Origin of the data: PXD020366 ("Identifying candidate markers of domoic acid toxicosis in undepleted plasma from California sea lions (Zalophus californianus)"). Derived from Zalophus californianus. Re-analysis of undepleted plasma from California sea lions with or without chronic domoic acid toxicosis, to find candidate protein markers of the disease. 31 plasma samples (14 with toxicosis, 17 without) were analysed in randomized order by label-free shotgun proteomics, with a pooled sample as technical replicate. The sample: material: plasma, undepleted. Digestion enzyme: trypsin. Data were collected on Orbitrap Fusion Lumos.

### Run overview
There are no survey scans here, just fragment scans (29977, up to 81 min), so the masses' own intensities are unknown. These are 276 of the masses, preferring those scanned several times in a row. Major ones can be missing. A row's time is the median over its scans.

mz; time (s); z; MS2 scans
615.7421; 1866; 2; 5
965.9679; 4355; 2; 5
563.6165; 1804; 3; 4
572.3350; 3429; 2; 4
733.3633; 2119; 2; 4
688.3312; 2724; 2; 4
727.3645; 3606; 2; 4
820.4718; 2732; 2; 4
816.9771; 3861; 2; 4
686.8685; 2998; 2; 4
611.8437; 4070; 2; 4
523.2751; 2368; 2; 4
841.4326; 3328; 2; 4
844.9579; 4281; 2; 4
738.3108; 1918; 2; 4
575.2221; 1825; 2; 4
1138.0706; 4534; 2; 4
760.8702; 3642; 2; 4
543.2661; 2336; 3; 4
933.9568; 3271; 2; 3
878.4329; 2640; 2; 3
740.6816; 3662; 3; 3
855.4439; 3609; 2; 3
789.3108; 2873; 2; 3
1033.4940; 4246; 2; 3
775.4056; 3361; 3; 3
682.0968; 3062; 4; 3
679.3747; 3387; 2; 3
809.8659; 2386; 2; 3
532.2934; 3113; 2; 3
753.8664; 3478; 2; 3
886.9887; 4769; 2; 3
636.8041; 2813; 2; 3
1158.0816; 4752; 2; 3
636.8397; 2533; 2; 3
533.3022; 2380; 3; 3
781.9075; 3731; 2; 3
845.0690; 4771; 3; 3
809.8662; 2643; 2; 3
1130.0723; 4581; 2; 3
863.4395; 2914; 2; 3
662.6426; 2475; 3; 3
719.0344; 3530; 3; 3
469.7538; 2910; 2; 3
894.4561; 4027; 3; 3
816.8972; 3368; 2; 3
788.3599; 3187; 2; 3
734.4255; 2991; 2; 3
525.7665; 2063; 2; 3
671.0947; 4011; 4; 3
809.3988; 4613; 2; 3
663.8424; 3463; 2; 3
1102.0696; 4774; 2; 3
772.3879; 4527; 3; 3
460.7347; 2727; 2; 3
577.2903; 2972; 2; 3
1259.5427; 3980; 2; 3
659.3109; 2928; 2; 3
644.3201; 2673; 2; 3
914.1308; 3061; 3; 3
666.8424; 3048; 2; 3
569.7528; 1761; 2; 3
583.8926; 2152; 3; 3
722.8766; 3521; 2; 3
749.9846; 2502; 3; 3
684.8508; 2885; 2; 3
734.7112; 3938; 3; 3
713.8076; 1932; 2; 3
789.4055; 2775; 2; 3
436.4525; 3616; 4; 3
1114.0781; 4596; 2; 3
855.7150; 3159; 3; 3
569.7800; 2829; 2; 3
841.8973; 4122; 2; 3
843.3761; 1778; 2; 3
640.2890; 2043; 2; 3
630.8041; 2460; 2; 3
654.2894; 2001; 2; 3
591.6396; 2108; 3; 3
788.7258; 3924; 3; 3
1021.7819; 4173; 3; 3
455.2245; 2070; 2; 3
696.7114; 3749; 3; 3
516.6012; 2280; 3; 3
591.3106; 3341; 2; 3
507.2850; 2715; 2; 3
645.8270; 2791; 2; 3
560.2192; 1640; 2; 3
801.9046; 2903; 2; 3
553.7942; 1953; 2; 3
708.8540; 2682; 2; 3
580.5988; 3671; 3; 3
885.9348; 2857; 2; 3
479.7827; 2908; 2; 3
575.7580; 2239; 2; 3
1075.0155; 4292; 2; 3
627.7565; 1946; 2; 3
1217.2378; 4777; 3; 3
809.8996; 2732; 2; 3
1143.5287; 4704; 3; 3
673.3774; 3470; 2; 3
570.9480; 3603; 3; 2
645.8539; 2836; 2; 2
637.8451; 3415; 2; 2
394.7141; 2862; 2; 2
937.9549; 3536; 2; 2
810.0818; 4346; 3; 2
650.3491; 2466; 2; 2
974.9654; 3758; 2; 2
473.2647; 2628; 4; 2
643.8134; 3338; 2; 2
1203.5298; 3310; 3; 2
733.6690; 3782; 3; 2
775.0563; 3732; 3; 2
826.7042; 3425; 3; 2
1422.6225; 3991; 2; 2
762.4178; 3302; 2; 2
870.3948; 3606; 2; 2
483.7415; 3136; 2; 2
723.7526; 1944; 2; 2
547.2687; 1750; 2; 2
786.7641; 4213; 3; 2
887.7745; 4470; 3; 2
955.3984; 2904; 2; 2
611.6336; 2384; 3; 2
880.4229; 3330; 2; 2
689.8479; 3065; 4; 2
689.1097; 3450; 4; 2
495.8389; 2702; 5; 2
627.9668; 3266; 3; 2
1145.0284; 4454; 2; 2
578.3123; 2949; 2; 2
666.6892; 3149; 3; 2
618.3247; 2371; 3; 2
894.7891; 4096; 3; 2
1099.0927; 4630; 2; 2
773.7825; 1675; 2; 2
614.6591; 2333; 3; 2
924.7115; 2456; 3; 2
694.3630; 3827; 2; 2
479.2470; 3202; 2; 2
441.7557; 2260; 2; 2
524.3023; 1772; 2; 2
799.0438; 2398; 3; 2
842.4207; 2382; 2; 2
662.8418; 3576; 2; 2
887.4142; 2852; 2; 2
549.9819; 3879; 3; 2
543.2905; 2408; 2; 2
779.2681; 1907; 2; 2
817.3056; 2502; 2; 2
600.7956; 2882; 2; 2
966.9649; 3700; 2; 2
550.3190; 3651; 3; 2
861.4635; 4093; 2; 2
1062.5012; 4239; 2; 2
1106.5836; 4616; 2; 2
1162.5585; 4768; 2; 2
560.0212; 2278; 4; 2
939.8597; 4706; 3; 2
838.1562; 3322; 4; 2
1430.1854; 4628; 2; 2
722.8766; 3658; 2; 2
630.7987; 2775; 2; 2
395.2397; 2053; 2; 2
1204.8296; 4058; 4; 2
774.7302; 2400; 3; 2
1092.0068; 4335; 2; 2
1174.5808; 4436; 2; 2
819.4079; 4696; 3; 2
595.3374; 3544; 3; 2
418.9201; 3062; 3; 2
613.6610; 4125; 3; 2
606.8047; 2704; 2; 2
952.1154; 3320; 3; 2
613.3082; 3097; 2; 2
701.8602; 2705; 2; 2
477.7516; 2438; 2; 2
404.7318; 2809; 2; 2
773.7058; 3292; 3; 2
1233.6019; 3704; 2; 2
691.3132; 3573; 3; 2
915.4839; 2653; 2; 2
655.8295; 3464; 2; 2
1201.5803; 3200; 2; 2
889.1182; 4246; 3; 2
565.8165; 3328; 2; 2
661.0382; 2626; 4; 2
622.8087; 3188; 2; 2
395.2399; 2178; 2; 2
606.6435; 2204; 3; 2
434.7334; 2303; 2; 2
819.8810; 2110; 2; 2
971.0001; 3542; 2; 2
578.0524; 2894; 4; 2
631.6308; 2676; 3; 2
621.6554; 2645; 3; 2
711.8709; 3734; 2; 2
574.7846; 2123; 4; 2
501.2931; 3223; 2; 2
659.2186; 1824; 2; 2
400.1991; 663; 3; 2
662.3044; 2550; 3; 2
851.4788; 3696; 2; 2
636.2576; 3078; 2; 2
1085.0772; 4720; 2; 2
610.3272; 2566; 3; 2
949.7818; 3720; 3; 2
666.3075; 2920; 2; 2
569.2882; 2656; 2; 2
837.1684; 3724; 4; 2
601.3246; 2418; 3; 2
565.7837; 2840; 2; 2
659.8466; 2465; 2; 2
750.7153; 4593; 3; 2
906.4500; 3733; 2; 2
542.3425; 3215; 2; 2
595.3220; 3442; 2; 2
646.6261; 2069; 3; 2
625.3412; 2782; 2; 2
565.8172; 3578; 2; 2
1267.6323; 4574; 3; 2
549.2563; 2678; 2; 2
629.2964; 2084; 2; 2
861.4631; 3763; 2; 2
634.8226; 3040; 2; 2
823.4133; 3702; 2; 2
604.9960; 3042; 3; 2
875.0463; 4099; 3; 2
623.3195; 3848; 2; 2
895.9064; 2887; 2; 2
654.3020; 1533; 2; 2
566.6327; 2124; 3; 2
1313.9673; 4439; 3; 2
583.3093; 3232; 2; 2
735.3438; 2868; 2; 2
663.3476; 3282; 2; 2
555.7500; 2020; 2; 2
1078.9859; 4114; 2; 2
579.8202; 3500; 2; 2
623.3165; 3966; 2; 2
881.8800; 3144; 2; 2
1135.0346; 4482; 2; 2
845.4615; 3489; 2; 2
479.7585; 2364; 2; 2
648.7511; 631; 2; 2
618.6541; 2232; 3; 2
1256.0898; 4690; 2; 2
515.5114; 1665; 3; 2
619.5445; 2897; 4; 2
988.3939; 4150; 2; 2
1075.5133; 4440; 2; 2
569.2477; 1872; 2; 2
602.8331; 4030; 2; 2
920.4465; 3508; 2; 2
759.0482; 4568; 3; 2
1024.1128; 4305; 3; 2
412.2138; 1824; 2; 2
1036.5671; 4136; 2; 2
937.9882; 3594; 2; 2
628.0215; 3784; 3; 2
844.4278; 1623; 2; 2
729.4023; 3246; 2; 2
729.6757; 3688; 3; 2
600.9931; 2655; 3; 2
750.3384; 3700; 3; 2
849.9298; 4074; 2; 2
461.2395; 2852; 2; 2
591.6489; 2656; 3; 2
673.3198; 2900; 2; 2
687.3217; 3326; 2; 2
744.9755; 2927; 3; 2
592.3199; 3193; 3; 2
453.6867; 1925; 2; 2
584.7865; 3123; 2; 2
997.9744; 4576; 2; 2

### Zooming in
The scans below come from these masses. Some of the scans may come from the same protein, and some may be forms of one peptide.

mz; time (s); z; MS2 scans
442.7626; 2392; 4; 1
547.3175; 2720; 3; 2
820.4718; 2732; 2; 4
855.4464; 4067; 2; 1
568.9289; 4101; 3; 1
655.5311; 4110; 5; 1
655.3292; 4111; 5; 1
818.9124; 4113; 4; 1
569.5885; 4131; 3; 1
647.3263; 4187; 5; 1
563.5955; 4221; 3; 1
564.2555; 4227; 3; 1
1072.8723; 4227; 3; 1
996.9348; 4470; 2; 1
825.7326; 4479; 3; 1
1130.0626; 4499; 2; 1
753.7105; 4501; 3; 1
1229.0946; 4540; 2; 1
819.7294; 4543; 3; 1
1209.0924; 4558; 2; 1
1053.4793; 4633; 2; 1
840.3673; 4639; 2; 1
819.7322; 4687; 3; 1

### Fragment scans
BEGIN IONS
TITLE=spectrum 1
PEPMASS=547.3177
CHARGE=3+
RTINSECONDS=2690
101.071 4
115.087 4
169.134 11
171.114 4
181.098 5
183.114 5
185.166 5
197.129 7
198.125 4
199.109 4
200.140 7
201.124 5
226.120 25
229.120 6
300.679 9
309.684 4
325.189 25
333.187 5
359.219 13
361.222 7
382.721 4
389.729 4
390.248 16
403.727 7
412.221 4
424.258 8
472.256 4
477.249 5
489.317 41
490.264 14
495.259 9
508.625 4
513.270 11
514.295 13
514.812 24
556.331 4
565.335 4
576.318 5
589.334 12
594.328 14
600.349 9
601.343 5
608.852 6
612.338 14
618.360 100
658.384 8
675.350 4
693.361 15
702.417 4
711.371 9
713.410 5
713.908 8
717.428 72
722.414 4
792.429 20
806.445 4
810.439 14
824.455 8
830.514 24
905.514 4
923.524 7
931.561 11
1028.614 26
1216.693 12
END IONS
Call: VPQVSTPTLVEVSRK, probable
From: Albumin (ALB, A0A6J2DJK1)
Peak identities:
imm. Q 101.07
a2 169.13
int TP-CO 171.11
int TP-H2O 181.10
b2 197.13
int PQ-CO 198.13
int TP 199.11
int VE-CO 201.12
int PQ 226.12
int VE 229.12
y5-H2O++ 300.68
y5++ 309.68
b3 325.19
y6++ 359.22
y3 390.25
int PQVS 412.22
b4 424.26
int EVSR 472.26
y4 489.32
int PQVST 513.27
y14+++ 514.30
y9++ 514.81
y10-H2O++ 556.33
y10++ 565.34
b6-H2O 594.33
y5-H2O 600.35
y11++ 608.85
b6 612.34
y5 618.36
y12++ 658.38
y13-H2O++ 713.41
y13-NH3++ 713.91
y6 717.43
y13++ 722.41
b8-H2O 792.43
b8 810.44
y7 830.51
b9-H2O 905.51
b9 923.52
y8 931.56
y9 1028.61
y11 1216.69

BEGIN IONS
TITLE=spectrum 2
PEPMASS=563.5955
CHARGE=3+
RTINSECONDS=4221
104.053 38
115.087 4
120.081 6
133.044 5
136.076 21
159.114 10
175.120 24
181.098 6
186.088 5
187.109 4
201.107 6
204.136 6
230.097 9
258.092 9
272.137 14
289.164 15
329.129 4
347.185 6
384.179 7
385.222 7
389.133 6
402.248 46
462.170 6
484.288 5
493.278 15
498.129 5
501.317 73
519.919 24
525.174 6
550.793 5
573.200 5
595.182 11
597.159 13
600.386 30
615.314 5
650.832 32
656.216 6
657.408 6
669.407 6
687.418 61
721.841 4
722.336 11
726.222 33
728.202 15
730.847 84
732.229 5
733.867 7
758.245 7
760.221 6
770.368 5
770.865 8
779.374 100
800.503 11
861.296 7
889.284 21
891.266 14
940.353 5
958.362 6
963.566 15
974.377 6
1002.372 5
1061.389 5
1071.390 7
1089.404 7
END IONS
Call: MPC(+57.02)AEDYLSVVLNR, carrying a sodium ion in place of a proton (+21.982 Da) at an undetermined site, probable
From: Albumin (ALB, A0A6J2DJK1)
Peak identities:
imm. M 104.05
imm. C(cam) 133.04
imm. Y 136.08
int SV-CO 159.11
y1 175.12
int SV 187.11
a2 201.11
int PC(+57.02)-CO 230.10
int PC(+57.02) 258.09
y2-NH3 272.14
y2 289.16
int PC(+57.02)A 329.13
y3-NH3 385.22
b3 389.13
y3 402.25
y4-NH3 484.29
int C(+57.02)AED(+21.98) 498.13
y4 501.32
y13+++ 519.92
y9++ 550.79
int PC(+57.02)AED(+21.98) 595.18
y5 600.39
y10++ 615.31
y11++ 650.83
y6-H2O 669.41
y6 687.42
y12-H2O++ 721.84
y12-NH3++ 722.34
b6 726.22
y12++ 730.85
int PC(+57.02)AED(+21.98)Y 758.25
y13-H2O++ 770.37
y13-NH3++ 770.87
y13++ 779.37
y7 800.50
a7 861.30
b7 889.28
y8 963.57
a8 974.38
b8 1002.37
b9-H2O 1071.39
b9 1089.40

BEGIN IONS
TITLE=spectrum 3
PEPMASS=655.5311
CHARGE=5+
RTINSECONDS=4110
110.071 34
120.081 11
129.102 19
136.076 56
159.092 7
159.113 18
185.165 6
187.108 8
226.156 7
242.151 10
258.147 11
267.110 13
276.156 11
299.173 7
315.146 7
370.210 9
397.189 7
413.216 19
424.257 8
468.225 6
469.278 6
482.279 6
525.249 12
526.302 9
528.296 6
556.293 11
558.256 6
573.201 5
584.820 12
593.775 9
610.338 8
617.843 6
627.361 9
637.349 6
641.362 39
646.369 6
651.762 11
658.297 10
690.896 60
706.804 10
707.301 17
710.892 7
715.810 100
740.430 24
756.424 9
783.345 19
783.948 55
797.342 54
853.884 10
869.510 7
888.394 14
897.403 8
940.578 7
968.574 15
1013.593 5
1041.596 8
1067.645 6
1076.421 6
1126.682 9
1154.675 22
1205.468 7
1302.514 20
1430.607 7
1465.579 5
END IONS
Call: KPESERMPC(+57.02)AEDYLSVVLNRLC(+57.02)VLHEK as its M+1 isotope, secure
From: Albumin (ALB, A0A6J2DJK1)
Peak identities:
imm. H 110.07
y1-H2O 129.10
imm. Y 136.08
int SV-CO 159.11
int SV 187.11
b2 226.16
y2-H2O 258.15
int HE 267.11
y2 276.16
y3 413.22
y4 526.30
b9++ 558.26
int PC(+57.02)AED 573.20
y9++ 584.82
b10++ 593.78
y10++ 641.36
b11++ 658.30
y11++ 690.90
b12-H2O++ 706.80
b12-NH3++ 707.30
b12++ 715.81
y12++ 740.43
y13++ 783.95
b13++ 797.34
b14++ 853.88
b15-H2O++ 888.39
b15++ 897.40
b12 1430.61

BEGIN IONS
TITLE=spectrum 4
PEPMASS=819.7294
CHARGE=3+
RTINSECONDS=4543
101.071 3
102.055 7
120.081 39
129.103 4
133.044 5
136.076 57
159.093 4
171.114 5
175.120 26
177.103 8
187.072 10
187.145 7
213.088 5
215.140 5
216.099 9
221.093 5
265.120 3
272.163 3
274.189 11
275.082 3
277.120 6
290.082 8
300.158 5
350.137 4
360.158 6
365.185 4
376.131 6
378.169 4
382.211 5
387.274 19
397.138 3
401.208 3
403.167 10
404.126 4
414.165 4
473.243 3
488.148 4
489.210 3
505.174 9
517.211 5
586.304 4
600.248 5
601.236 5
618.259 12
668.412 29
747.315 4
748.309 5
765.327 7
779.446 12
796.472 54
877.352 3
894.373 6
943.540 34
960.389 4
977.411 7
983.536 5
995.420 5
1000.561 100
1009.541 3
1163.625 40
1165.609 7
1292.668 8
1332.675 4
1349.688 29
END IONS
Call: TNC(+57.02)ELFETLGEYGFQN(-17.03)ALLVR, favoured
From: Albumin (ALB, A0A6J2DJK1), if the peptide is right
Peak identities:
imm. Q 101.07
imm. E 102.06
imm. F 120.08
imm. C(cam) 133.04
imm. Y 136.08
int LG 171.11
y1 175.12
int GE 187.07
int TL-CO 187.15
int TL 215.14
b2 216.10
int YG 221.09
int TLG 272.16
y2 274.19
int NC(+57.02) 275.08
int FE 277.12
int C(+57.02)E 290.08
int LGE 300.16
int GEY 350.14
int FET-H2O 360.16
b3 376.13
int FET 378.17
y3 387.27
int ETLG 401.21
int C(+57.02)EL 403.17
int NC(+57.02)E 404.13
b4-NH3 488.15
b4 505.17
int NC(+57.02)EL 517.21
b5-H2O 600.25
b5-NH3 601.24
b5 618.26
y6 668.41
b6-H2O 747.32
b6 765.33
y7-NH3 779.45
y7 796.47
b7-NH3 877.35
b7 894.37
y8 943.54
b8-H2O 977.41
y9-NH3 983.54
b8 995.42
y9 1000.56
y10 1163.63
y11 1292.67
y12-NH3 1332.68
y12 1349.69

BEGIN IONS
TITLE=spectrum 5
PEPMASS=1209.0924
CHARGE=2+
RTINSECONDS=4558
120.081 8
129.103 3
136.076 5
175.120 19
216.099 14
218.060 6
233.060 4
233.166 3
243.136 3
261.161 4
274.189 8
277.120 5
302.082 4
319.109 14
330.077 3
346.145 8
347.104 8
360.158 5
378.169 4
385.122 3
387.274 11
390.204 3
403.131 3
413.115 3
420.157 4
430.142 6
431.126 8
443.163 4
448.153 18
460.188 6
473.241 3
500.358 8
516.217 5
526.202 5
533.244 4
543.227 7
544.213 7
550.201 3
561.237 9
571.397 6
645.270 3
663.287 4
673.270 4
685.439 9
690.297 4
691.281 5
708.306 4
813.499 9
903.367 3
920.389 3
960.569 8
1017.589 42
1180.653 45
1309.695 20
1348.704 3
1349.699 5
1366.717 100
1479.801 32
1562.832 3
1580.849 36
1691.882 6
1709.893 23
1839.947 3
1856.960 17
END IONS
Call: TNCELFETLGEYGFQNALLVR, secure
From: Albumin (ALB, A0A6J2DJK1)
Peak identities:
imm. F 120.08
imm. Y 136.08
y1 175.12
b2 216.10
int NC 218.06
int CE 233.06
int LF-CO 233.17
int EL 243.14
int LF 261.16
y2 274.19
int FE 277.12
b3-NH3 302.08
b3 319.11
int CEL 346.15
int NCE 347.10
int FET-H2O 360.16
int FET 378.17
y3 387.27
int ELF 390.20
a4 420.16
b4-H2O 430.14
b4-NH3 431.13
b4 448.15
int NCEL 460.19
y4 500.36
a5 533.24
b5-H2O 543.23
b5-NH3 544.21
b5 561.24
y5 571.40
y6 685.44
b6-H2O 690.30
b6-NH3 691.28
b6 708.31
y7 813.50
b8-H2O 920.39
y8 960.57
y9 1017.59
y10 1180.65
y11 1309.70
y12-H2O 1348.70
y12-NH3 1349.70
y12 1366.72
y13 1479.80
y14-H2O 1562.83
y14 1580.85
y15-H2O 1691.88
y15 1709.89
y16-NH3 1839.95
y16 1856.96

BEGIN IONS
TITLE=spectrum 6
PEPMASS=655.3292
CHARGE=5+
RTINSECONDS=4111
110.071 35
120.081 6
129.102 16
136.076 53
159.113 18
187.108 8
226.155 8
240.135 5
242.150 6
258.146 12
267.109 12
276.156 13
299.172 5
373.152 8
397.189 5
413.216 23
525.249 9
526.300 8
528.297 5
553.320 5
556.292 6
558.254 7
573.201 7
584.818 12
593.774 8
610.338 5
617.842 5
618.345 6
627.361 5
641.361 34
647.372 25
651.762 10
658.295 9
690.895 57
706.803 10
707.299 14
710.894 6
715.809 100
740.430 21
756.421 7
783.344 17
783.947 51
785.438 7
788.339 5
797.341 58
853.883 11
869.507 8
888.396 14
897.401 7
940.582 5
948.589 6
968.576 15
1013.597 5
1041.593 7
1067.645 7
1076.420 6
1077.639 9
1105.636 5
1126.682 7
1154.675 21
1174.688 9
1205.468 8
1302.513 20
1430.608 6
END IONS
Call: KPESERMPC(+57.02)AEDYLSVVLNRLC(+57.02)VLHEK, secure
From: Albumin (ALB, A0A6J2DJK1)
Peak identities:
imm. H 110.07
y1-H2O 129.10
imm. Y 136.08
int SV-CO 159.11
int SV 187.11
b2 226.16
y2-H2O 258.15
int HE 267.11
y2 276.16
y3 413.22
y4 526.30
b9++ 558.25
int PC(+57.02)AED 573.20
y9++ 584.82
b10++ 593.77
y10++ 641.36
b11++ 658.30
y11++ 690.90
b12-H2O++ 706.80
b12-NH3++ 707.30
b12++ 715.81
y12++ 740.43
y13++ 783.95
b13-H2O++ 788.34
b13++ 797.34
b14++ 853.88
b15-H2O++ 888.40
b15++ 897.40
b12 1430.61

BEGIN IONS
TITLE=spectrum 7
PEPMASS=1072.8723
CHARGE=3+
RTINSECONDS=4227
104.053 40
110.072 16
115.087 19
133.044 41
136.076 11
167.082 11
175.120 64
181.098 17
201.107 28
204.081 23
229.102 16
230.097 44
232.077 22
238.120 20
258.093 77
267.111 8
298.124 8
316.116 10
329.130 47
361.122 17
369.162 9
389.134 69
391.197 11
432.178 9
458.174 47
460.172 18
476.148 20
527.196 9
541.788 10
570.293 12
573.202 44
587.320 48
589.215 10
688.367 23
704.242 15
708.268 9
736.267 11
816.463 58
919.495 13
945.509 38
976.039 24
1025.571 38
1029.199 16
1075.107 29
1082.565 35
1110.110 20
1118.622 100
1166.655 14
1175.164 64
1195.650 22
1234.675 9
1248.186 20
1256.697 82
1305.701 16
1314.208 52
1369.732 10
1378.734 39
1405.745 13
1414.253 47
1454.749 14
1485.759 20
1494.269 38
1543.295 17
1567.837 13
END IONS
Call: MPC(+57.02)AEDYLSVVLNRLC(+57.02)VLHEKTPVSER as its M+1 isotope, secure
From: Albumin (ALB, A0A6J2DJK1)
Peak identities:
imm. M 104.05
imm. H 110.07
imm. C(cam) 133.04
imm. Y 136.08
y1 175.12
a2 201.11
int C(+57.02)A-CO 204.08
b2 229.10
int PC(+57.02)-CO 230.10
int C(+57.02)A 232.08
int PC(+57.02) 258.09
int HE 267.11
int AED 316.12
int PC(+57.02)A 329.13
int C(+57.02)AE 361.12
b3 389.13
y3 391.20
a4 432.18
int PC(+57.02)AE 458.17
b4 460.17
int C(+57.02)AED 476.15
y9++ 541.79
y5-NH3 570.29
int PC(+57.02)AED 573.20
y5 587.32
b5 589.22
y6 688.37
b6 704.24
int PC(+57.02)AEDY 736.27
y7 816.46
y15++ 919.50
y8 945.51
y16++ 976.04
y17++ 1025.57
y18++ 1075.11
y9 1082.57
y19-NH3++ 1110.11
y19++ 1118.62
y20-NH3++ 1166.66
y20++ 1175.16
y10 1195.65
y21-NH3++ 1248.19
y21++ 1256.70
y22-NH3++ 1305.70
y22++ 1314.21
y23-H2O++ 1369.73
y23++ 1378.73
y24-NH3++ 1405.75
y24++ 1414.25
y12 1454.75
y25-NH3++ 1485.76
y25++ 1494.27
y13 1567.84

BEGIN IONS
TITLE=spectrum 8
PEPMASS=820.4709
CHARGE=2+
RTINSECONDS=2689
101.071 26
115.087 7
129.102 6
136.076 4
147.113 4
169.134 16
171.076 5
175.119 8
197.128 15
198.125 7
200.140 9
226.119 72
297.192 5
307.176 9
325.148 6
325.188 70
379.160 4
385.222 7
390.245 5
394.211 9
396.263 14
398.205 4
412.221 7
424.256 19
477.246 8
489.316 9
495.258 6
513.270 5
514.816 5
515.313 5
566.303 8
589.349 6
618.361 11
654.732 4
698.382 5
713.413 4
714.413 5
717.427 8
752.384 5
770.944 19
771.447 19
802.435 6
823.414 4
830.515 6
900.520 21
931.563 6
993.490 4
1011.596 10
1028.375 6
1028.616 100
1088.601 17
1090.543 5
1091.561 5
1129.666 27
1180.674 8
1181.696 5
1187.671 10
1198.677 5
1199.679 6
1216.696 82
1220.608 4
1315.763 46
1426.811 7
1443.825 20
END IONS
Same neutral mass as scan 1, in a different charge state and at about the same time. Shared peaks include that scan's y4, y5, y6, y7, y8, y9, y9++ and y11.
Call: VPQVSTPTLVEVSRK, secure
From: Albumin (ALB, A0A6J2DJK1)
Peak identities:
imm. Q 101.07
y1-H2O 129.10
y1 147.11
a2 169.13
b2 197.13
int PQ-CO 198.13
int PQ 226.12
a3 297.19
b3-H2O 307.18
b3 325.19
y3 390.25
a4 396.26
int PQVS 412.22
b4 424.26
y4 489.32
int PQVST 513.27
y9++ 514.82
y9++ iso1 515.31
y5 618.36
y13-H2O++ 713.41
y6 717.43
y14++ 770.94
y14++ iso1 771.45
y7 830.52
y8 931.56
y9-NH3 1011.60
y9 1028.62
y10 1129.67
y11-H2O 1198.68
y11-NH3 1199.68
y11 1216.70
y12 1315.76
y13-NH3 1426.81
y13 1443.83

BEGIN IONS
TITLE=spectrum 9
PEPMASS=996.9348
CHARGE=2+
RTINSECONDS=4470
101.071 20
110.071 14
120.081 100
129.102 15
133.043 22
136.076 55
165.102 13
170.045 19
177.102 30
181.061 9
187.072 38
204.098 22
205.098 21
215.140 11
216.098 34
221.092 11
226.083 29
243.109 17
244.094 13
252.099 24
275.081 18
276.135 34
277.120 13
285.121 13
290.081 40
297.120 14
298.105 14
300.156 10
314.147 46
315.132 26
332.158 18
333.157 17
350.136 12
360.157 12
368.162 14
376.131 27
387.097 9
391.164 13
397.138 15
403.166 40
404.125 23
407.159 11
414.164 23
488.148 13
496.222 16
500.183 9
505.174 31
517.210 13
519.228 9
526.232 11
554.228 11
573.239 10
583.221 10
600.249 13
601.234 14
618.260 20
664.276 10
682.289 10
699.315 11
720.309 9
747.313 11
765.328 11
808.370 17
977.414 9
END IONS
Call: TNC(+57.02)ELFETLGEYGFQNA, secure
From: Albumin (ALB, A0A6J2DJK1)
Peak identities:
imm. Q 101.07
imm. F 120.08
imm. C(cam) 133.04
imm. Y 136.08
y2-NH3 187.07
y2 204.10
b2 216.10
int LGE 300.16
y3-H2O 314.15
y3-NH3 315.13
y3 332.16
int GFQ 333.16
int GEY 350.14
int YGF 368.16
b3 376.13
int C(+57.02)EL 403.17
int NC(+57.02)E 404.13
int GEYG 407.16
b4-NH3 488.15
int YGFQ 496.22
b4 505.17
int NC(+57.02)EL 517.21
y5-NH3 519.23
b5-H2O 600.25
b5-NH3 601.23
b5 618.26
y6-NH3 682.29
y6 699.32
b6-H2O 747.31
b6 765.33
b8-H2O 977.41

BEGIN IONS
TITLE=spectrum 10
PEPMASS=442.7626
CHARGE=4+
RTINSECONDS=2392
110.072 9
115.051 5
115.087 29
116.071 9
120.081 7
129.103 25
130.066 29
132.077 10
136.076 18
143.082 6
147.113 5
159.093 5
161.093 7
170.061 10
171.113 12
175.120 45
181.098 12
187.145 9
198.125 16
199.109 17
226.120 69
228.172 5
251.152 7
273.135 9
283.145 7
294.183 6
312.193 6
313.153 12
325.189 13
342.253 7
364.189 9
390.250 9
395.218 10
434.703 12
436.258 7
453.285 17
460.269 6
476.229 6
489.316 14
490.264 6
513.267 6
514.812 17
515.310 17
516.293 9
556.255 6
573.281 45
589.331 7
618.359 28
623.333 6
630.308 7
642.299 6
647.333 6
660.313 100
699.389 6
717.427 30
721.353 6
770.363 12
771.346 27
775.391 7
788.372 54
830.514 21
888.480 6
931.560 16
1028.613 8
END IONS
Relative to scan 1, this peptide measures about 128.09 Da heavier. Shared peaks include scan 1's y3, y4, y5, y6, y7, y8, y9 and y9++. Moved by the same mass: that scan's b3 to 453.29 (b4 here).
Call: KVPQVSTPTLVEVSRK, secure
From: Albumin (ALB, A0A6J2DJK1)
Peak identities:
y1-H2O 129.10
y1 147.11
b2 228.17
y3 390.25
b4-NH3 436.26
b4 453.29
y4 489.32
y9++ 514.81
y9++ iso1 515.31
y5 618.36
y6 717.43
y7 830.51
y8 931.56
y9 1028.61

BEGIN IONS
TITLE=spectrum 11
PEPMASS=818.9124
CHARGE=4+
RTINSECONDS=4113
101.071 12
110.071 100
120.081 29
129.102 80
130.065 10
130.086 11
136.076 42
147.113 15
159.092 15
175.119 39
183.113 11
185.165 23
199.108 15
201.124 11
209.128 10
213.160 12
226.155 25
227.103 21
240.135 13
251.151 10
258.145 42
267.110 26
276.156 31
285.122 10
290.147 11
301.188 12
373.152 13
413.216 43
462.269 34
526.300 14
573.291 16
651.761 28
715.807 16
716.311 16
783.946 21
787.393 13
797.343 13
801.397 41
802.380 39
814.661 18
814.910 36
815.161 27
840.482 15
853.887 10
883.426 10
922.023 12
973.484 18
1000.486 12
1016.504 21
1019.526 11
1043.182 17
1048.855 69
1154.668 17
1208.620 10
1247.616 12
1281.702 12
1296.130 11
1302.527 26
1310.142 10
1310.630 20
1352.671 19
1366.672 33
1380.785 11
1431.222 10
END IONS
The same neutral mass as scan 6, at another charge and at about the same time. The peaks in common include scan 6's b2, b12++, b13++, b14++, y2, y3, y4 and y13++.
Call: KPESERMPC(+57.02)AEDYLSVVLNRLC(+57.02)VLHEK, secure
From: Albumin (ALB, A0A6J2DJK1)
Peak identities:
imm. H 110.07
y1-H2O 129.10
y1-NH3 130.09
imm. Y 136.08
y1 147.11
int LS-H2O 183.11
int VL-CO 185.17
int PE-CO 199.11
int LS 201.12
y5+++ 209.13
int VL 213.16
b2 226.16
int PE 227.10
int LH 251.15
y2-H2O 258.15
int HE 267.11
y2 276.16
y3 413.22
y4 526.30
b12++ 715.81
b12++ iso1 716.31
y13++ 783.95
b13++ 797.34
parent-NH3++++ 814.66
parent-NH3++++ iso1 814.91
parent-NH3++++ iso2 815.16
y14++ 840.48
b14++ 853.89
b22+++ 883.43
y15++ 922.02
y24+++ 973.48
y25+++ 1016.50
y26+++ 1048.86
y10 1281.70
y11 1380.79

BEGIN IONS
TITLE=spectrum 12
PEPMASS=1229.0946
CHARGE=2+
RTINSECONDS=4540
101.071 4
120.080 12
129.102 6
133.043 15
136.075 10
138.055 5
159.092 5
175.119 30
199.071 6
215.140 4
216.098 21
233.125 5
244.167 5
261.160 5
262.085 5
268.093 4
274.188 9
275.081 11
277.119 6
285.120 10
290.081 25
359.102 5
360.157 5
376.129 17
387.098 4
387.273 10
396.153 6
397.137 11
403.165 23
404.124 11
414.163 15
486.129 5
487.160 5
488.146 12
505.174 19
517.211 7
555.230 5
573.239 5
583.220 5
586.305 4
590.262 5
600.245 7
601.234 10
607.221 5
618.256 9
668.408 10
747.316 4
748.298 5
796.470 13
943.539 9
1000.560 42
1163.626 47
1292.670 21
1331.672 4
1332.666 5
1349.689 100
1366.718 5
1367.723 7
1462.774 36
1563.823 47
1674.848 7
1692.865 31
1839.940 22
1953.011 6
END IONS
Relative to scan 5, the neutral mass is about 40.00 Da heavier. The peaks in common include scan 5's b2, y1, y2 and y3. Moved by the same mass: scan 5's y8 to 1000.56 (y9 here), y11 to 1349.69 (y12 here).
Call: TNC(+57.02)ELFETLGEYGFQN(-17.03)ALLVR, favoured; alternatively TNC(+57.02)ELFETLGEYGFQ(-17.03)NALLVR, outside chance
The site of the modification is ambiguous.
From: Albumin (ALB, A0A6J2DJK1), if the peptide is right
Peak identities under the best match:
imm. Q 101.07
imm. F 120.08
imm. C(cam) 133.04
imm. Y 136.08
y1 175.12
b2-NH3 199.07
int TL 215.14
b2 216.10
int LF 261.16
int C(+57.02)E-CO 262.09
y2 274.19
int NC(+57.02) 275.08
int FE 277.12
int C(+57.02)E 290.08
b3-NH3 359.10
b3 376.13
y3 387.27
int C(+57.02)EL 403.17
int NC(+57.02)E 404.12
b4-H2O 487.16
b4-NH3 488.15
b4 505.17
int NC(+57.02)EL 517.21
a5 590.26
b5-H2O 600.25
b5-NH3 601.23
b5 618.26
y6 668.41
b6-H2O 747.32
b6-NH3 748.30
y7 796.47
y8 943.54
y9 1000.56
y10 1163.63
y11 1292.67
y12-H2O 1331.67
y12-NH3 1332.67
y12 1349.69
y13 1462.77
y14 1563.82
y15-H2O 1674.85
y15 1692.87
y16 1839.94
y17 1953.01

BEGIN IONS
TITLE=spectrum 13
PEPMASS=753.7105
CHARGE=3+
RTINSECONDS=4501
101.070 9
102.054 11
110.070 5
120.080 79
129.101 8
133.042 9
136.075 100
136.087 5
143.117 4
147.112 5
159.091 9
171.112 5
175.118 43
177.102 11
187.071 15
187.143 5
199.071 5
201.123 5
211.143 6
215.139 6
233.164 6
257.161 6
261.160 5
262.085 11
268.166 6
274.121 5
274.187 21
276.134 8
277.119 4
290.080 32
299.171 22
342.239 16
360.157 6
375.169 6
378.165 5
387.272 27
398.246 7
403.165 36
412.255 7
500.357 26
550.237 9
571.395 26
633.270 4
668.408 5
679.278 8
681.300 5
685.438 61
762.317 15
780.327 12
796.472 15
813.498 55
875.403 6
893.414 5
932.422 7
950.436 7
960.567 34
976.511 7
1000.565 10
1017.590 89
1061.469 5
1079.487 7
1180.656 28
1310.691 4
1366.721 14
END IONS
Compared with scan 5, this peptide measures about 158.06 Da lighter. The peaks in common include that scan's y4, y5, y6, y7, y8, y9, y10 and y12. Shifted by that mass: scan 5's b6 to 550.24 (b4 here).
Call: C(+57.02)ELFETLGEYGFQNALLVR, secure
From: Albumin (ALB, A0A6J2DJK1)
Peak identities:
imm. Q 101.07
imm. E 102.05
imm. F 120.08
a1 133.04
imm. Y 136.08
int LG-CO 143.12
int LG 171.11
y1 175.12
int GE 187.07
int TL-CO 187.14
int TL 215.14
int LF-CO 233.16
y2-NH3 257.16
int LF 261.16
a2 262.09
y2 274.19
int FQ 276.13
int FE 277.12
b2 290.08
int NAL 299.17
int FET-H2O 360.16
a3 375.17
int FET 378.17
y3 387.27
b3 403.17
int NALL 412.26
y4 500.36
b4 550.24
y5 571.40
y6-NH3 668.41
b5 679.28
y6 685.44
b6-H2O 762.32
b6 780.33
y7-NH3 796.47
y7 813.50
b7-H2O 875.40
b7 893.41
b8-H2O 932.42
b8 950.44
y8 960.57
y17-H2O++ 976.51
y9-NH3 1000.57
y9 1017.59
b9-H2O 1061.47
b9 1079.49
y10 1180.66
y12 1366.72

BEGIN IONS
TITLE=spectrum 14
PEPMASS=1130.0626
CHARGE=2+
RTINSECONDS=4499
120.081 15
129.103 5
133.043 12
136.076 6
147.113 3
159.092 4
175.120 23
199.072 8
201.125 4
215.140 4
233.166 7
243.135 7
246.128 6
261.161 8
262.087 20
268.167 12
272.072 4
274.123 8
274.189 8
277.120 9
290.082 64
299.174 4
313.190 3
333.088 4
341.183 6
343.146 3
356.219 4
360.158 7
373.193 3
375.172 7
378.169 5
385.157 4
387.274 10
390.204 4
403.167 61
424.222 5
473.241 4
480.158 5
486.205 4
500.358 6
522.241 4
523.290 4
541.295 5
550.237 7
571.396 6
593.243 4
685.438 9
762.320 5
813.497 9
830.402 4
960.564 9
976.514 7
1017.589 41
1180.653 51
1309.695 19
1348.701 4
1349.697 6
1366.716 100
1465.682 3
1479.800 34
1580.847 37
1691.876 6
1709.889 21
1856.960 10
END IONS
Same neutral mass as scan 13, in a different charge state and at about the same time. Recurring here: scan 13's y4, y5, y6, y7, y8, y9, y10 and y12.
Call: C(+57.02)ELFETLGEYGFQNALLVR, secure
From: Albumin (ALB, A0A6J2DJK1)
Peak identities:
imm. F 120.08
a1 133.04
imm. Y 136.08
y1 175.12
int TL 215.14
int LF-CO 233.17
int EL 243.14
int LF 261.16
a2 262.09
b2-H2O 272.07
y2 274.19
int FE 277.12
b2 290.08
int NAL 299.17
int FET-H2O 360.16
a3 375.17
int FET 378.17
b3-H2O 385.16
y3 387.27
int ELF 390.20
b3 403.17
y4 500.36
a4 522.24
b4 550.24
y5 571.40
y6 685.44
b6-H2O 762.32
y7 813.50
y8 960.56
y17-H2O++ 976.51
y9 1017.59
y10 1180.65
y11 1309.70
y12-H2O 1348.70
y12-NH3 1349.70
y12 1366.72
y13 1479.80
y14 1580.85
y15-H2O 1691.88
y15 1709.89
y16 1856.96

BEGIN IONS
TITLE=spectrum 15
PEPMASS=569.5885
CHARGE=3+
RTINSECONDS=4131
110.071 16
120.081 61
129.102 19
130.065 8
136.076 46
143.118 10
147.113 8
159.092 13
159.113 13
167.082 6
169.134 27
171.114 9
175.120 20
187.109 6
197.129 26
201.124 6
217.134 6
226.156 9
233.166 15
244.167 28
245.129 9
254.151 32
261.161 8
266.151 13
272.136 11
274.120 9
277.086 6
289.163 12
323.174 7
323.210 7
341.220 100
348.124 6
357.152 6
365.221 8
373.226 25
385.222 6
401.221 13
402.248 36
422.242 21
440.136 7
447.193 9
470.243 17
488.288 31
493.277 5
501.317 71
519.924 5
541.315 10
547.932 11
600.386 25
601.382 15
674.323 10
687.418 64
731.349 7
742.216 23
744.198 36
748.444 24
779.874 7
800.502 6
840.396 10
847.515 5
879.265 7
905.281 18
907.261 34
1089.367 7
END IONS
Relative to scan 2, the neutral mass is about 17.98 Da heavier. Recurring here: that scan's y1, y2, y3, y4, y5, y6 and y7. Moved by the same mass: scan 2's b6 to 744.20, b7 to 907.26.
Call: M(+15.99)PC(+57.02)AEDYLSVVLNR + an aluminium ion in place of three protons (+23.958 Da) (site open), probable
From: Albumin (ALB, A0A6J2DJK1)
Peak identities:
imm. Y 136.08
y1 175.12
y2-NH3 272.14
y2 289.16
y3-NH3 385.22
y3 402.25
y4 501.32
y5 600.39
y6 687.42
b6 744.20
y7 800.50
a7 879.27
b7 907.26
b9-H2O 1089.37

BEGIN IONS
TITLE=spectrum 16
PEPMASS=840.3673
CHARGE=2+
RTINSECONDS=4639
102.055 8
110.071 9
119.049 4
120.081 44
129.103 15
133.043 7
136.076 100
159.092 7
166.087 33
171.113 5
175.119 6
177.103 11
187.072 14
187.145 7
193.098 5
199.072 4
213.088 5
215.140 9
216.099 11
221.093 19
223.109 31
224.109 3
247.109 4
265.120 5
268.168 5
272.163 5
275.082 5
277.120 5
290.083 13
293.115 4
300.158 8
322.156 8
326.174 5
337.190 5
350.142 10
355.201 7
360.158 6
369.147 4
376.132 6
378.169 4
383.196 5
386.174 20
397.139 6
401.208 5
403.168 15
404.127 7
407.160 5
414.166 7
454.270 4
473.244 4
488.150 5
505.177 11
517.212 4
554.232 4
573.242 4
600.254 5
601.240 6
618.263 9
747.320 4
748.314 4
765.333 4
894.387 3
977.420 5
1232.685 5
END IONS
Compared with scan 9, the neutral mass is about 313.13 Da lighter. Recurring here: that scan's b2, b3, b4, b5 and b6. Shifted by that mass: that scan's y6 to 386.17 (y3 here).
Call: TNC(+57.02)ELFETLGEYGF, secure
From: Albumin (ALB, A0A6J2DJK1)
Peak identities:
imm. E 102.06
imm. F 120.08
imm. C(cam) 133.04
imm. Y 136.08
y1 166.09
int LG 171.11
int GE 187.07
int TL-CO 187.15
int YG-CO 193.10
b2-NH3 199.07
int TL 215.14
b2 216.10
int YG 221.09
y2 223.11
int EY-CO 265.12
int TLG 272.16
int NC(+57.02) 275.08
int FE 277.12
int C(+57.02)E 290.08
int EY 293.12
int LGE 300.16
int FET-H2O 360.16
b3 376.13
int FET 378.17
y3 386.17
int ETLG 401.21
int C(+57.02)EL 403.17
int NC(+57.02)E 404.13
int GEYG 407.16
b4-NH3 488.15
b4 505.18
int NC(+57.02)EL 517.21
y5-H2O 554.23
b5-H2O 600.25
b5-NH3 601.24
b5 618.26
b6-H2O 747.32
b6-NH3 748.31
b6 765.33
b7 894.39
b8-H2O 977.42

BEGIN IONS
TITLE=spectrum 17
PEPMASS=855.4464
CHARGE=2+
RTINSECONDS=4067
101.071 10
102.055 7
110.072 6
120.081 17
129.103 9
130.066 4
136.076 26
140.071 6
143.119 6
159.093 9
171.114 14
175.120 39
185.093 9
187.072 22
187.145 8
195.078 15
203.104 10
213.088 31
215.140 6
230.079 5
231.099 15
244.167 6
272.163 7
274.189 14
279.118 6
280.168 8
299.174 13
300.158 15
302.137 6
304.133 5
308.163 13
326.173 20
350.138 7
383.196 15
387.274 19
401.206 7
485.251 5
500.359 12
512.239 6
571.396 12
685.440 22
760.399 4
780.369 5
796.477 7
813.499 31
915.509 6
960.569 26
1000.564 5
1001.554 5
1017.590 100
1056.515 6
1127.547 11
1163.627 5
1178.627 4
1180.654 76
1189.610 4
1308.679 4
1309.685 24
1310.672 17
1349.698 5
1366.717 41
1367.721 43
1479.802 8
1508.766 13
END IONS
Against scan 13, this peptide measures about 549.23 Da lighter. The peaks in common include that scan's y4, y5, y6, y7, y8, y9, y10 and y12. Moved by the same mass: that scan's b6 to 231.10 (b2 here), b8 to 401.21 (b4 here).
Call: ETLGEYGFQNALLVR, secure
From: Albumin (ALB, A0A6J2DJK1)
Peak identities:
imm. Q 101.07
a1 102.06
imm. F 120.08
imm. Y 136.08
int LG-CO 143.12
int LG 171.11
y1 175.12
int GE 187.07
int TL-CO 187.15
a2 203.10
b2-H2O 213.09
int TL 215.14
b2 231.10
int TLG 272.16
y2 274.19
int NAL 299.17
int LGE 300.16
b3-H2O 326.17
int GEY 350.14
b4-H2O 383.20
y3 387.27
b4 401.21
y4 500.36
b5-H2O 512.24
y5 571.40
y6 685.44
y7-NH3 796.48
y7 813.50
y8 960.57
y9-NH3 1000.56
y9 1017.59
y10-NH3 1163.63
y10 1180.65
y12-NH3 1349.70
y12 1366.72
y12 iso1 1367.72
y13 1479.80

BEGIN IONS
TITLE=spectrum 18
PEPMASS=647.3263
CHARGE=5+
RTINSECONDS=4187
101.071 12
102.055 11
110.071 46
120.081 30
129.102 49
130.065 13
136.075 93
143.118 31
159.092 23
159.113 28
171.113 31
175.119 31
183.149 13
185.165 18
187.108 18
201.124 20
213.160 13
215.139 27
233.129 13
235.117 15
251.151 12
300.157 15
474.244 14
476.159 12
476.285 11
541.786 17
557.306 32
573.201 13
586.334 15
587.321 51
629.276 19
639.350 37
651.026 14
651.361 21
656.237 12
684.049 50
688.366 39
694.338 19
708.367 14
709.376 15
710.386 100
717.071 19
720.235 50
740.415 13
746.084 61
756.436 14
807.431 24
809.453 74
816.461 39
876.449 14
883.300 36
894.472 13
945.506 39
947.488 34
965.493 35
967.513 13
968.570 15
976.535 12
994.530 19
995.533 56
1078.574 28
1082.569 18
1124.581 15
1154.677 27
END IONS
Call: M(+15.99)PC(+57.02)AEDYLSVVLNRLC(+57.02)VLHEKTPVSER as its M+1 isotope, probable
From: Albumin (ALB, A0A6J2DJK1)
Peak identities:
imm. E 102.06
imm. H 110.07
imm. Y 136.08
y1 175.12
y9++ 541.79
int PC(+57.02)AED 573.20
y5 587.32
y11-NH3++ 639.35
y16+++ 651.03
y16+++ iso1 651.36
b6-CH4SO 656.24
y17+++ 684.05
y6 688.37
y18+++ 717.07
b6 720.24
y19+++ 746.08
y7 816.46
b7 883.30
y8 945.51
y16-NH3++ 967.51
y9 1082.57

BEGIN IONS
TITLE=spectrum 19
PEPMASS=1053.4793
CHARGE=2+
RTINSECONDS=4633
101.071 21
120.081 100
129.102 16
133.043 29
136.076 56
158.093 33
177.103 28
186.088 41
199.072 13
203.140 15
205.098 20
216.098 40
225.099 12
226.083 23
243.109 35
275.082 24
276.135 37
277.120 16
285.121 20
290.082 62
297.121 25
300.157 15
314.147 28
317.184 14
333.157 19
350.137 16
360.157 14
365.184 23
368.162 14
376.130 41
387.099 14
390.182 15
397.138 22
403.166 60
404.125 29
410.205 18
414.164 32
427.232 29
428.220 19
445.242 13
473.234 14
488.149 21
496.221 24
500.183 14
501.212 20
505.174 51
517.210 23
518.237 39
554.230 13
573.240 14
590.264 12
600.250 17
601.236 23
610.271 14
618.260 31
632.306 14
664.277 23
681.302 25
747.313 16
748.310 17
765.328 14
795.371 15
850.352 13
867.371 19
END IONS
Compared with scan 9, the neutral mass is about 113.09 Da heavier. Recurring here: that scan's b2, b3, b4, b5 and b6. Moved by the same mass: that scan's y2 to 317.18 (y3 here), y3 to 445.24 (y4 here).
Call: TNC(+57.02)ELFETLGEYGFQNAL, probable
From: Albumin (ALB, A0A6J2DJK1)
Peak identities:
imm. Q 101.07
imm. F 120.08
imm. C(cam) 133.04
imm. Y 136.08
b2-NH3 199.07
y2 203.14
b2 216.10
y3-NH3 300.16
int QNA 314.15
y3 317.18
int GFQ 333.16
int GEY 350.14
int YGF 368.16
b3 376.13
int FQN 390.18
int C(+57.02)EL 403.17
int NC(+57.02)E 404.13
y4-H2O 427.23
y4-NH3 428.22
y4 445.24
b4-NH3 488.15
int YGFQ 496.22
b4 505.17
int NC(+57.02)EL 517.21
a5 590.26
b5-H2O 600.25
b5-NH3 601.24
b5 618.26
y6-NH3 632.31
b6-H2O 747.31
b6 765.33
y7-NH3 795.37

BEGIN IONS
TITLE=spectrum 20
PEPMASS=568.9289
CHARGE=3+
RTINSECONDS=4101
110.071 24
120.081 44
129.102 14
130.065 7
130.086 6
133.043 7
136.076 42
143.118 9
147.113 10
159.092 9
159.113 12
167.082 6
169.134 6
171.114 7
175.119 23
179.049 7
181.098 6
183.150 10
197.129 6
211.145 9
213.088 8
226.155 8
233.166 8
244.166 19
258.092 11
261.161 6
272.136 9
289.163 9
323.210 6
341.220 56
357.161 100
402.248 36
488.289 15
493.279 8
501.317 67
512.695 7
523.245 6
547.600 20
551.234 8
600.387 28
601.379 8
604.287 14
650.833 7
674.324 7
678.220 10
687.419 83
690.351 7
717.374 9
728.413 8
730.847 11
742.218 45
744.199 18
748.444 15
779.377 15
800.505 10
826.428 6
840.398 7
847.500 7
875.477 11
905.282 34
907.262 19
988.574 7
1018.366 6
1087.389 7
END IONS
Compared with scan 2, this peptide measures about 16.00 Da heavier. Recurring here: scan 2's y3, y4, y5, y6, y7, y11++, y12++ and y13++. Moved by the same mass: that scan's b6 to 742.22, b7 to 905.28, b8 to 1018.37.
Call: M(+15.99)PC(+57.02)AEDYLSVVLNR, carrying a sodium ion in place of a proton (+21.982 Da) at an undetermined site, probable
From: Albumin (ALB, A0A6J2DJK1)
Peak identities:
imm. C(cam) 133.04
imm. Y 136.08
y1 175.12
b2-CH4SO 181.10
int PC(+57.02) 258.09
y2-NH3 272.14
y2 289.16
y3 402.25
y4 501.32
parent-CH4SO+++ 547.60
y5 600.39
y11++ 650.83
b6-CH4SO 678.22
y6 687.42
y12++ 730.85
b6 742.22
y13++ 779.38
y7 800.51
b7 905.28
b8 1018.37
b9-H2O 1087.39

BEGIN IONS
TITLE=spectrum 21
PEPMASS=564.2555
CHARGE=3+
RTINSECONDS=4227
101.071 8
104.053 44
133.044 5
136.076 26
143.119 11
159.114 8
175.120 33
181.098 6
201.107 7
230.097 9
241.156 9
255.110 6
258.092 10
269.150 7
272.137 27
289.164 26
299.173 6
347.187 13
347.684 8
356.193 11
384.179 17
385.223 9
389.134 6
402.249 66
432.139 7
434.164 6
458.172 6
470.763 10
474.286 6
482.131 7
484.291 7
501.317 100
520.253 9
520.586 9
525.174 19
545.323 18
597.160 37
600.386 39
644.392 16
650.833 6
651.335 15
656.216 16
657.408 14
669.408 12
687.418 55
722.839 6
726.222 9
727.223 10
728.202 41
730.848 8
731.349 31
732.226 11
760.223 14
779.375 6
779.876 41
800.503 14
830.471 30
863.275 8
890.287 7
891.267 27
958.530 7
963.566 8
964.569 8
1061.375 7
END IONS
Relative to scan 15, this peptide measures about 16.00 Da lighter. Shared peaks include that scan's y1, y2, y3, y4, y5, y6 and y7. Shifted by that mass: that scan's b6 to 728.20, b7 to 891.27.
Call: MPC(+57.02)AEDYLSVVLNR and an aluminium ion in place of three protons (+23.958 Da), position not fixed by the fragments, probable
From: Albumin (ALB, A0A6J2DJK1)
Peak identities:
imm. M 104.05
imm. C(cam) 133.04
imm. Y 136.08
y1 175.12
a2 201.11
int PC(+57.02)-CO 230.10
int PC(+57.02) 258.09
y2-NH3 272.14
y2 289.16
y3-NH3 385.22
b3 389.13
y3 402.25
int PC(+57.02)AE(+23.96) 482.13
y4-NH3 484.29
y4 501.32
int PC(+57.02)AE(+23.96)D 597.16
y5 600.39
y6-H2O 669.41
y6 687.42
y12-H2O++ 722.84
b6 728.20
int PC(+57.02)AE(+23.96)DY 760.22
y7 800.50
a7 863.28
b7 891.27
y8 963.57
y8 iso1 964.57

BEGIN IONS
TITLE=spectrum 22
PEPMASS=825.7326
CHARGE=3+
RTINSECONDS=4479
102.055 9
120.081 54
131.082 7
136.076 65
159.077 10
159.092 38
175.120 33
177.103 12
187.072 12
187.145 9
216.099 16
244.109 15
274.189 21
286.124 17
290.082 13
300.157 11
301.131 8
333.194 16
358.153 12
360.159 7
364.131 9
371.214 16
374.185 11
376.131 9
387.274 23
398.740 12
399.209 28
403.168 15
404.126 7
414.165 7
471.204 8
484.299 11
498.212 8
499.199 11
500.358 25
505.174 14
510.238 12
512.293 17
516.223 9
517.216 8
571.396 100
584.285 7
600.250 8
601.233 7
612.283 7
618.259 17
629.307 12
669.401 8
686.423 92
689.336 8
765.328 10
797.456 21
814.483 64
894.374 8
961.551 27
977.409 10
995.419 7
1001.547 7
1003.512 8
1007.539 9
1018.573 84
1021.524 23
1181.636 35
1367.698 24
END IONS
Against scan 5, this peptide measures about 58.01 Da heavier. The peaks in common include scan 5's b2, y1, y2, y3, y4 and y5. Shifted by that mass: scan 5's y8 to 1018.57 (y9 here), y11 to 1367.70 (y12 here).
Call: TNC(+57.02)ELFETLGEYGFQN(+0.98)ALLVR, secure
From: Albumin (ALB, A0A6J2DJK1)
Peak identities:
imm. E 102.06
imm. F 120.08
imm. Y 136.08
int GE-CO 159.08
y1 175.12
int GE 187.07
b2 216.10
y2 274.19
int C(+57.02)E 290.08
int LGE 300.16
b3 376.13
y3 387.27
int C(+57.02)EL 403.17
int NC(+57.02)E 404.13
y4 500.36
b4 505.17
y5 571.40
b5-H2O 600.25
b5-NH3 601.23
b5 618.26
y6-NH3 669.40
y6 686.42
b6 765.33
y7-NH3 797.46
y7 814.48
b7 894.37
y8 961.55
b8-H2O 977.41
b8 995.42
y9-NH3 1001.55
y9 1018.57
y10 1181.64
y12 1367.70

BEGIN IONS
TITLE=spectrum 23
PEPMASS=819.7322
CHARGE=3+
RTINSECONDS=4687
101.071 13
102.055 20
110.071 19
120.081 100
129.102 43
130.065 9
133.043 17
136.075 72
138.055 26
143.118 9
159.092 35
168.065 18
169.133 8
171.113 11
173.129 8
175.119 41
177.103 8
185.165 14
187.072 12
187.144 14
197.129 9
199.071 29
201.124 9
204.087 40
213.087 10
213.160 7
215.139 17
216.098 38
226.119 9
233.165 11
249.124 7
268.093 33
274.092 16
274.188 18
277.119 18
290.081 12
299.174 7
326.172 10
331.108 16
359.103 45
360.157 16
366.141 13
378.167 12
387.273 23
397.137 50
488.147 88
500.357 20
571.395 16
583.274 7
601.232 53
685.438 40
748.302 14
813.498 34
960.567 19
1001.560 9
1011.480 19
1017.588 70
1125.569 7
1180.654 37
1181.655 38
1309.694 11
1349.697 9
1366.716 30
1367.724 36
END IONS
Compared with scan 5, this peptide measures about 40.00 Da heavier. The peaks in common include that scan's y5, y6, y7, y8, y9, y10, y11 and y12. Shifted by that mass: scan 5's b4 to 488.15, b5 to 601.23, b6 to 748.30.
Call: TN(-17.03)C(+57.02)ELFETLGEYGFQNALLVR, favoured
From: Albumin (ALB, A0A6J2DJK1), if the peptide is right
Peak identities:
imm. Q 101.07
imm. E 102.06
imm. F 120.08
imm. C(cam) 133.04
imm. Y 136.08
int LG-CO 143.12
int LG 171.11
y1 175.12
int LV-CO 185.17
int GE 187.07
int TL-CO 187.14
int TL-H2O 197.13
b2 199.07
int LV 213.16
int TL 215.14
int FE-CO 249.12
y2 274.19
int FE 277.12
int C(+57.02)E 290.08
int NAL 299.17
a3 331.11
b3 359.10
int FET-H2O 360.16
int FET 378.17
y3 387.27
b4 488.15
y4 500.36
y5 571.40
b5 601.23
y6 685.44
b6 748.30
y7 813.50
y8 960.57
y9 1017.59
y10 1180.65
y10 iso1 1181.66
y11 1309.69
y12-NH3 1349.70
y12 1366.72
y12 iso1 1367.72

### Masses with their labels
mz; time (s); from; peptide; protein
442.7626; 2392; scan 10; KVPQVSTPTLVEVSRK; ALB
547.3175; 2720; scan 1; VPQVSTPTLVEVSRK; ALB
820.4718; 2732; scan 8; VPQVSTPTLVEVSRK; ALB
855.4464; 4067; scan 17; ETLGEYGFQNALLVR; ALB
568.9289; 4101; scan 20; M(+15.99)PC(+57.02)AEDYLSVVLNR with a sodium ion in place of a proton (+21.982 Da) (unlocalised); ALB
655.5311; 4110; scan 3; KPESERMPC(+57.02)AEDYLSVVLNRLC(+57.02)VLHEK as its M+1 isotope; ALB
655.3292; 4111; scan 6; KPESERMPC(+57.02)AEDYLSVVLNRLC(+57.02)VLHEK; ALB
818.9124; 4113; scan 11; KPESERMPC(+57.02)AEDYLSVVLNRLC(+57.02)VLHEK; ALB
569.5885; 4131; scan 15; M(+15.99)PC(+57.02)AEDYLSVVLNR, carrying an aluminium ion in place of three protons (+23.958 Da) at an undetermined site; ALB
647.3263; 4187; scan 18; M(+15.99)PC(+57.02)AEDYLSVVLNRLC(+57.02)VLHEKTPVSER as its M+1 isotope; ALB
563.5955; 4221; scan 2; MPC(+57.02)AEDYLSVVLNR with a sodium ion in place of a proton (+21.982 Da) (unlocalised); ALB
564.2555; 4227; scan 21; MPC(+57.02)AEDYLSVVLNR and an aluminium ion in place of three protons (+23.958 Da), position not fixed by the fragments; ALB
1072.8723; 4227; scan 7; MPC(+57.02)AEDYLSVVLNRLC(+57.02)VLHEKTPVSER as its M+1 isotope; ALB
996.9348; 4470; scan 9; TNC(+57.02)ELFETLGEYGFQNA; ALB
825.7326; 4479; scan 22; TNC(+57.02)ELFETLGEYGFQN(+0.98)ALLVR; ALB
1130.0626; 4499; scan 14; C(+57.02)ELFETLGEYGFQNALLVR; ALB
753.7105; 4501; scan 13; C(+57.02)ELFETLGEYGFQNALLVR; ALB
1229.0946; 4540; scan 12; TNC(+57.02)ELFETLGEYGFQN(-17.03)ALLVR (uncertain); ALB, if the peptide is right
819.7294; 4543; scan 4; TNC(+57.02)ELFETLGEYGFQN(-17.03)ALLVR (uncertain); ALB, if the peptide is right
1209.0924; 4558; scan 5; TNCELFETLGEYGFQNALLVR; ALB
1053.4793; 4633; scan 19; TNC(+57.02)ELFETLGEYGFQNAL; ALB
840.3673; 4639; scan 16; TNC(+57.02)ELFETLGEYGF; ALB
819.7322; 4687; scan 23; TN(-17.03)C(+57.02)ELFETLGEYGFQNALLVR (uncertain); ALB, if the peptide is right

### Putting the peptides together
- Scans 1, 2, 3, 5, 6, 7, 8, 9, 10, 11, 13, 14, 15, 16, 17, 18, 19, 20, 21 and 22: 11 peptides of Albumin (ALB, A0A6J2DJK1). These scans cover residues 414-434, 438-453 and 464-496 of its 608 residues. Scans 4, 12 and 23 may belong here too.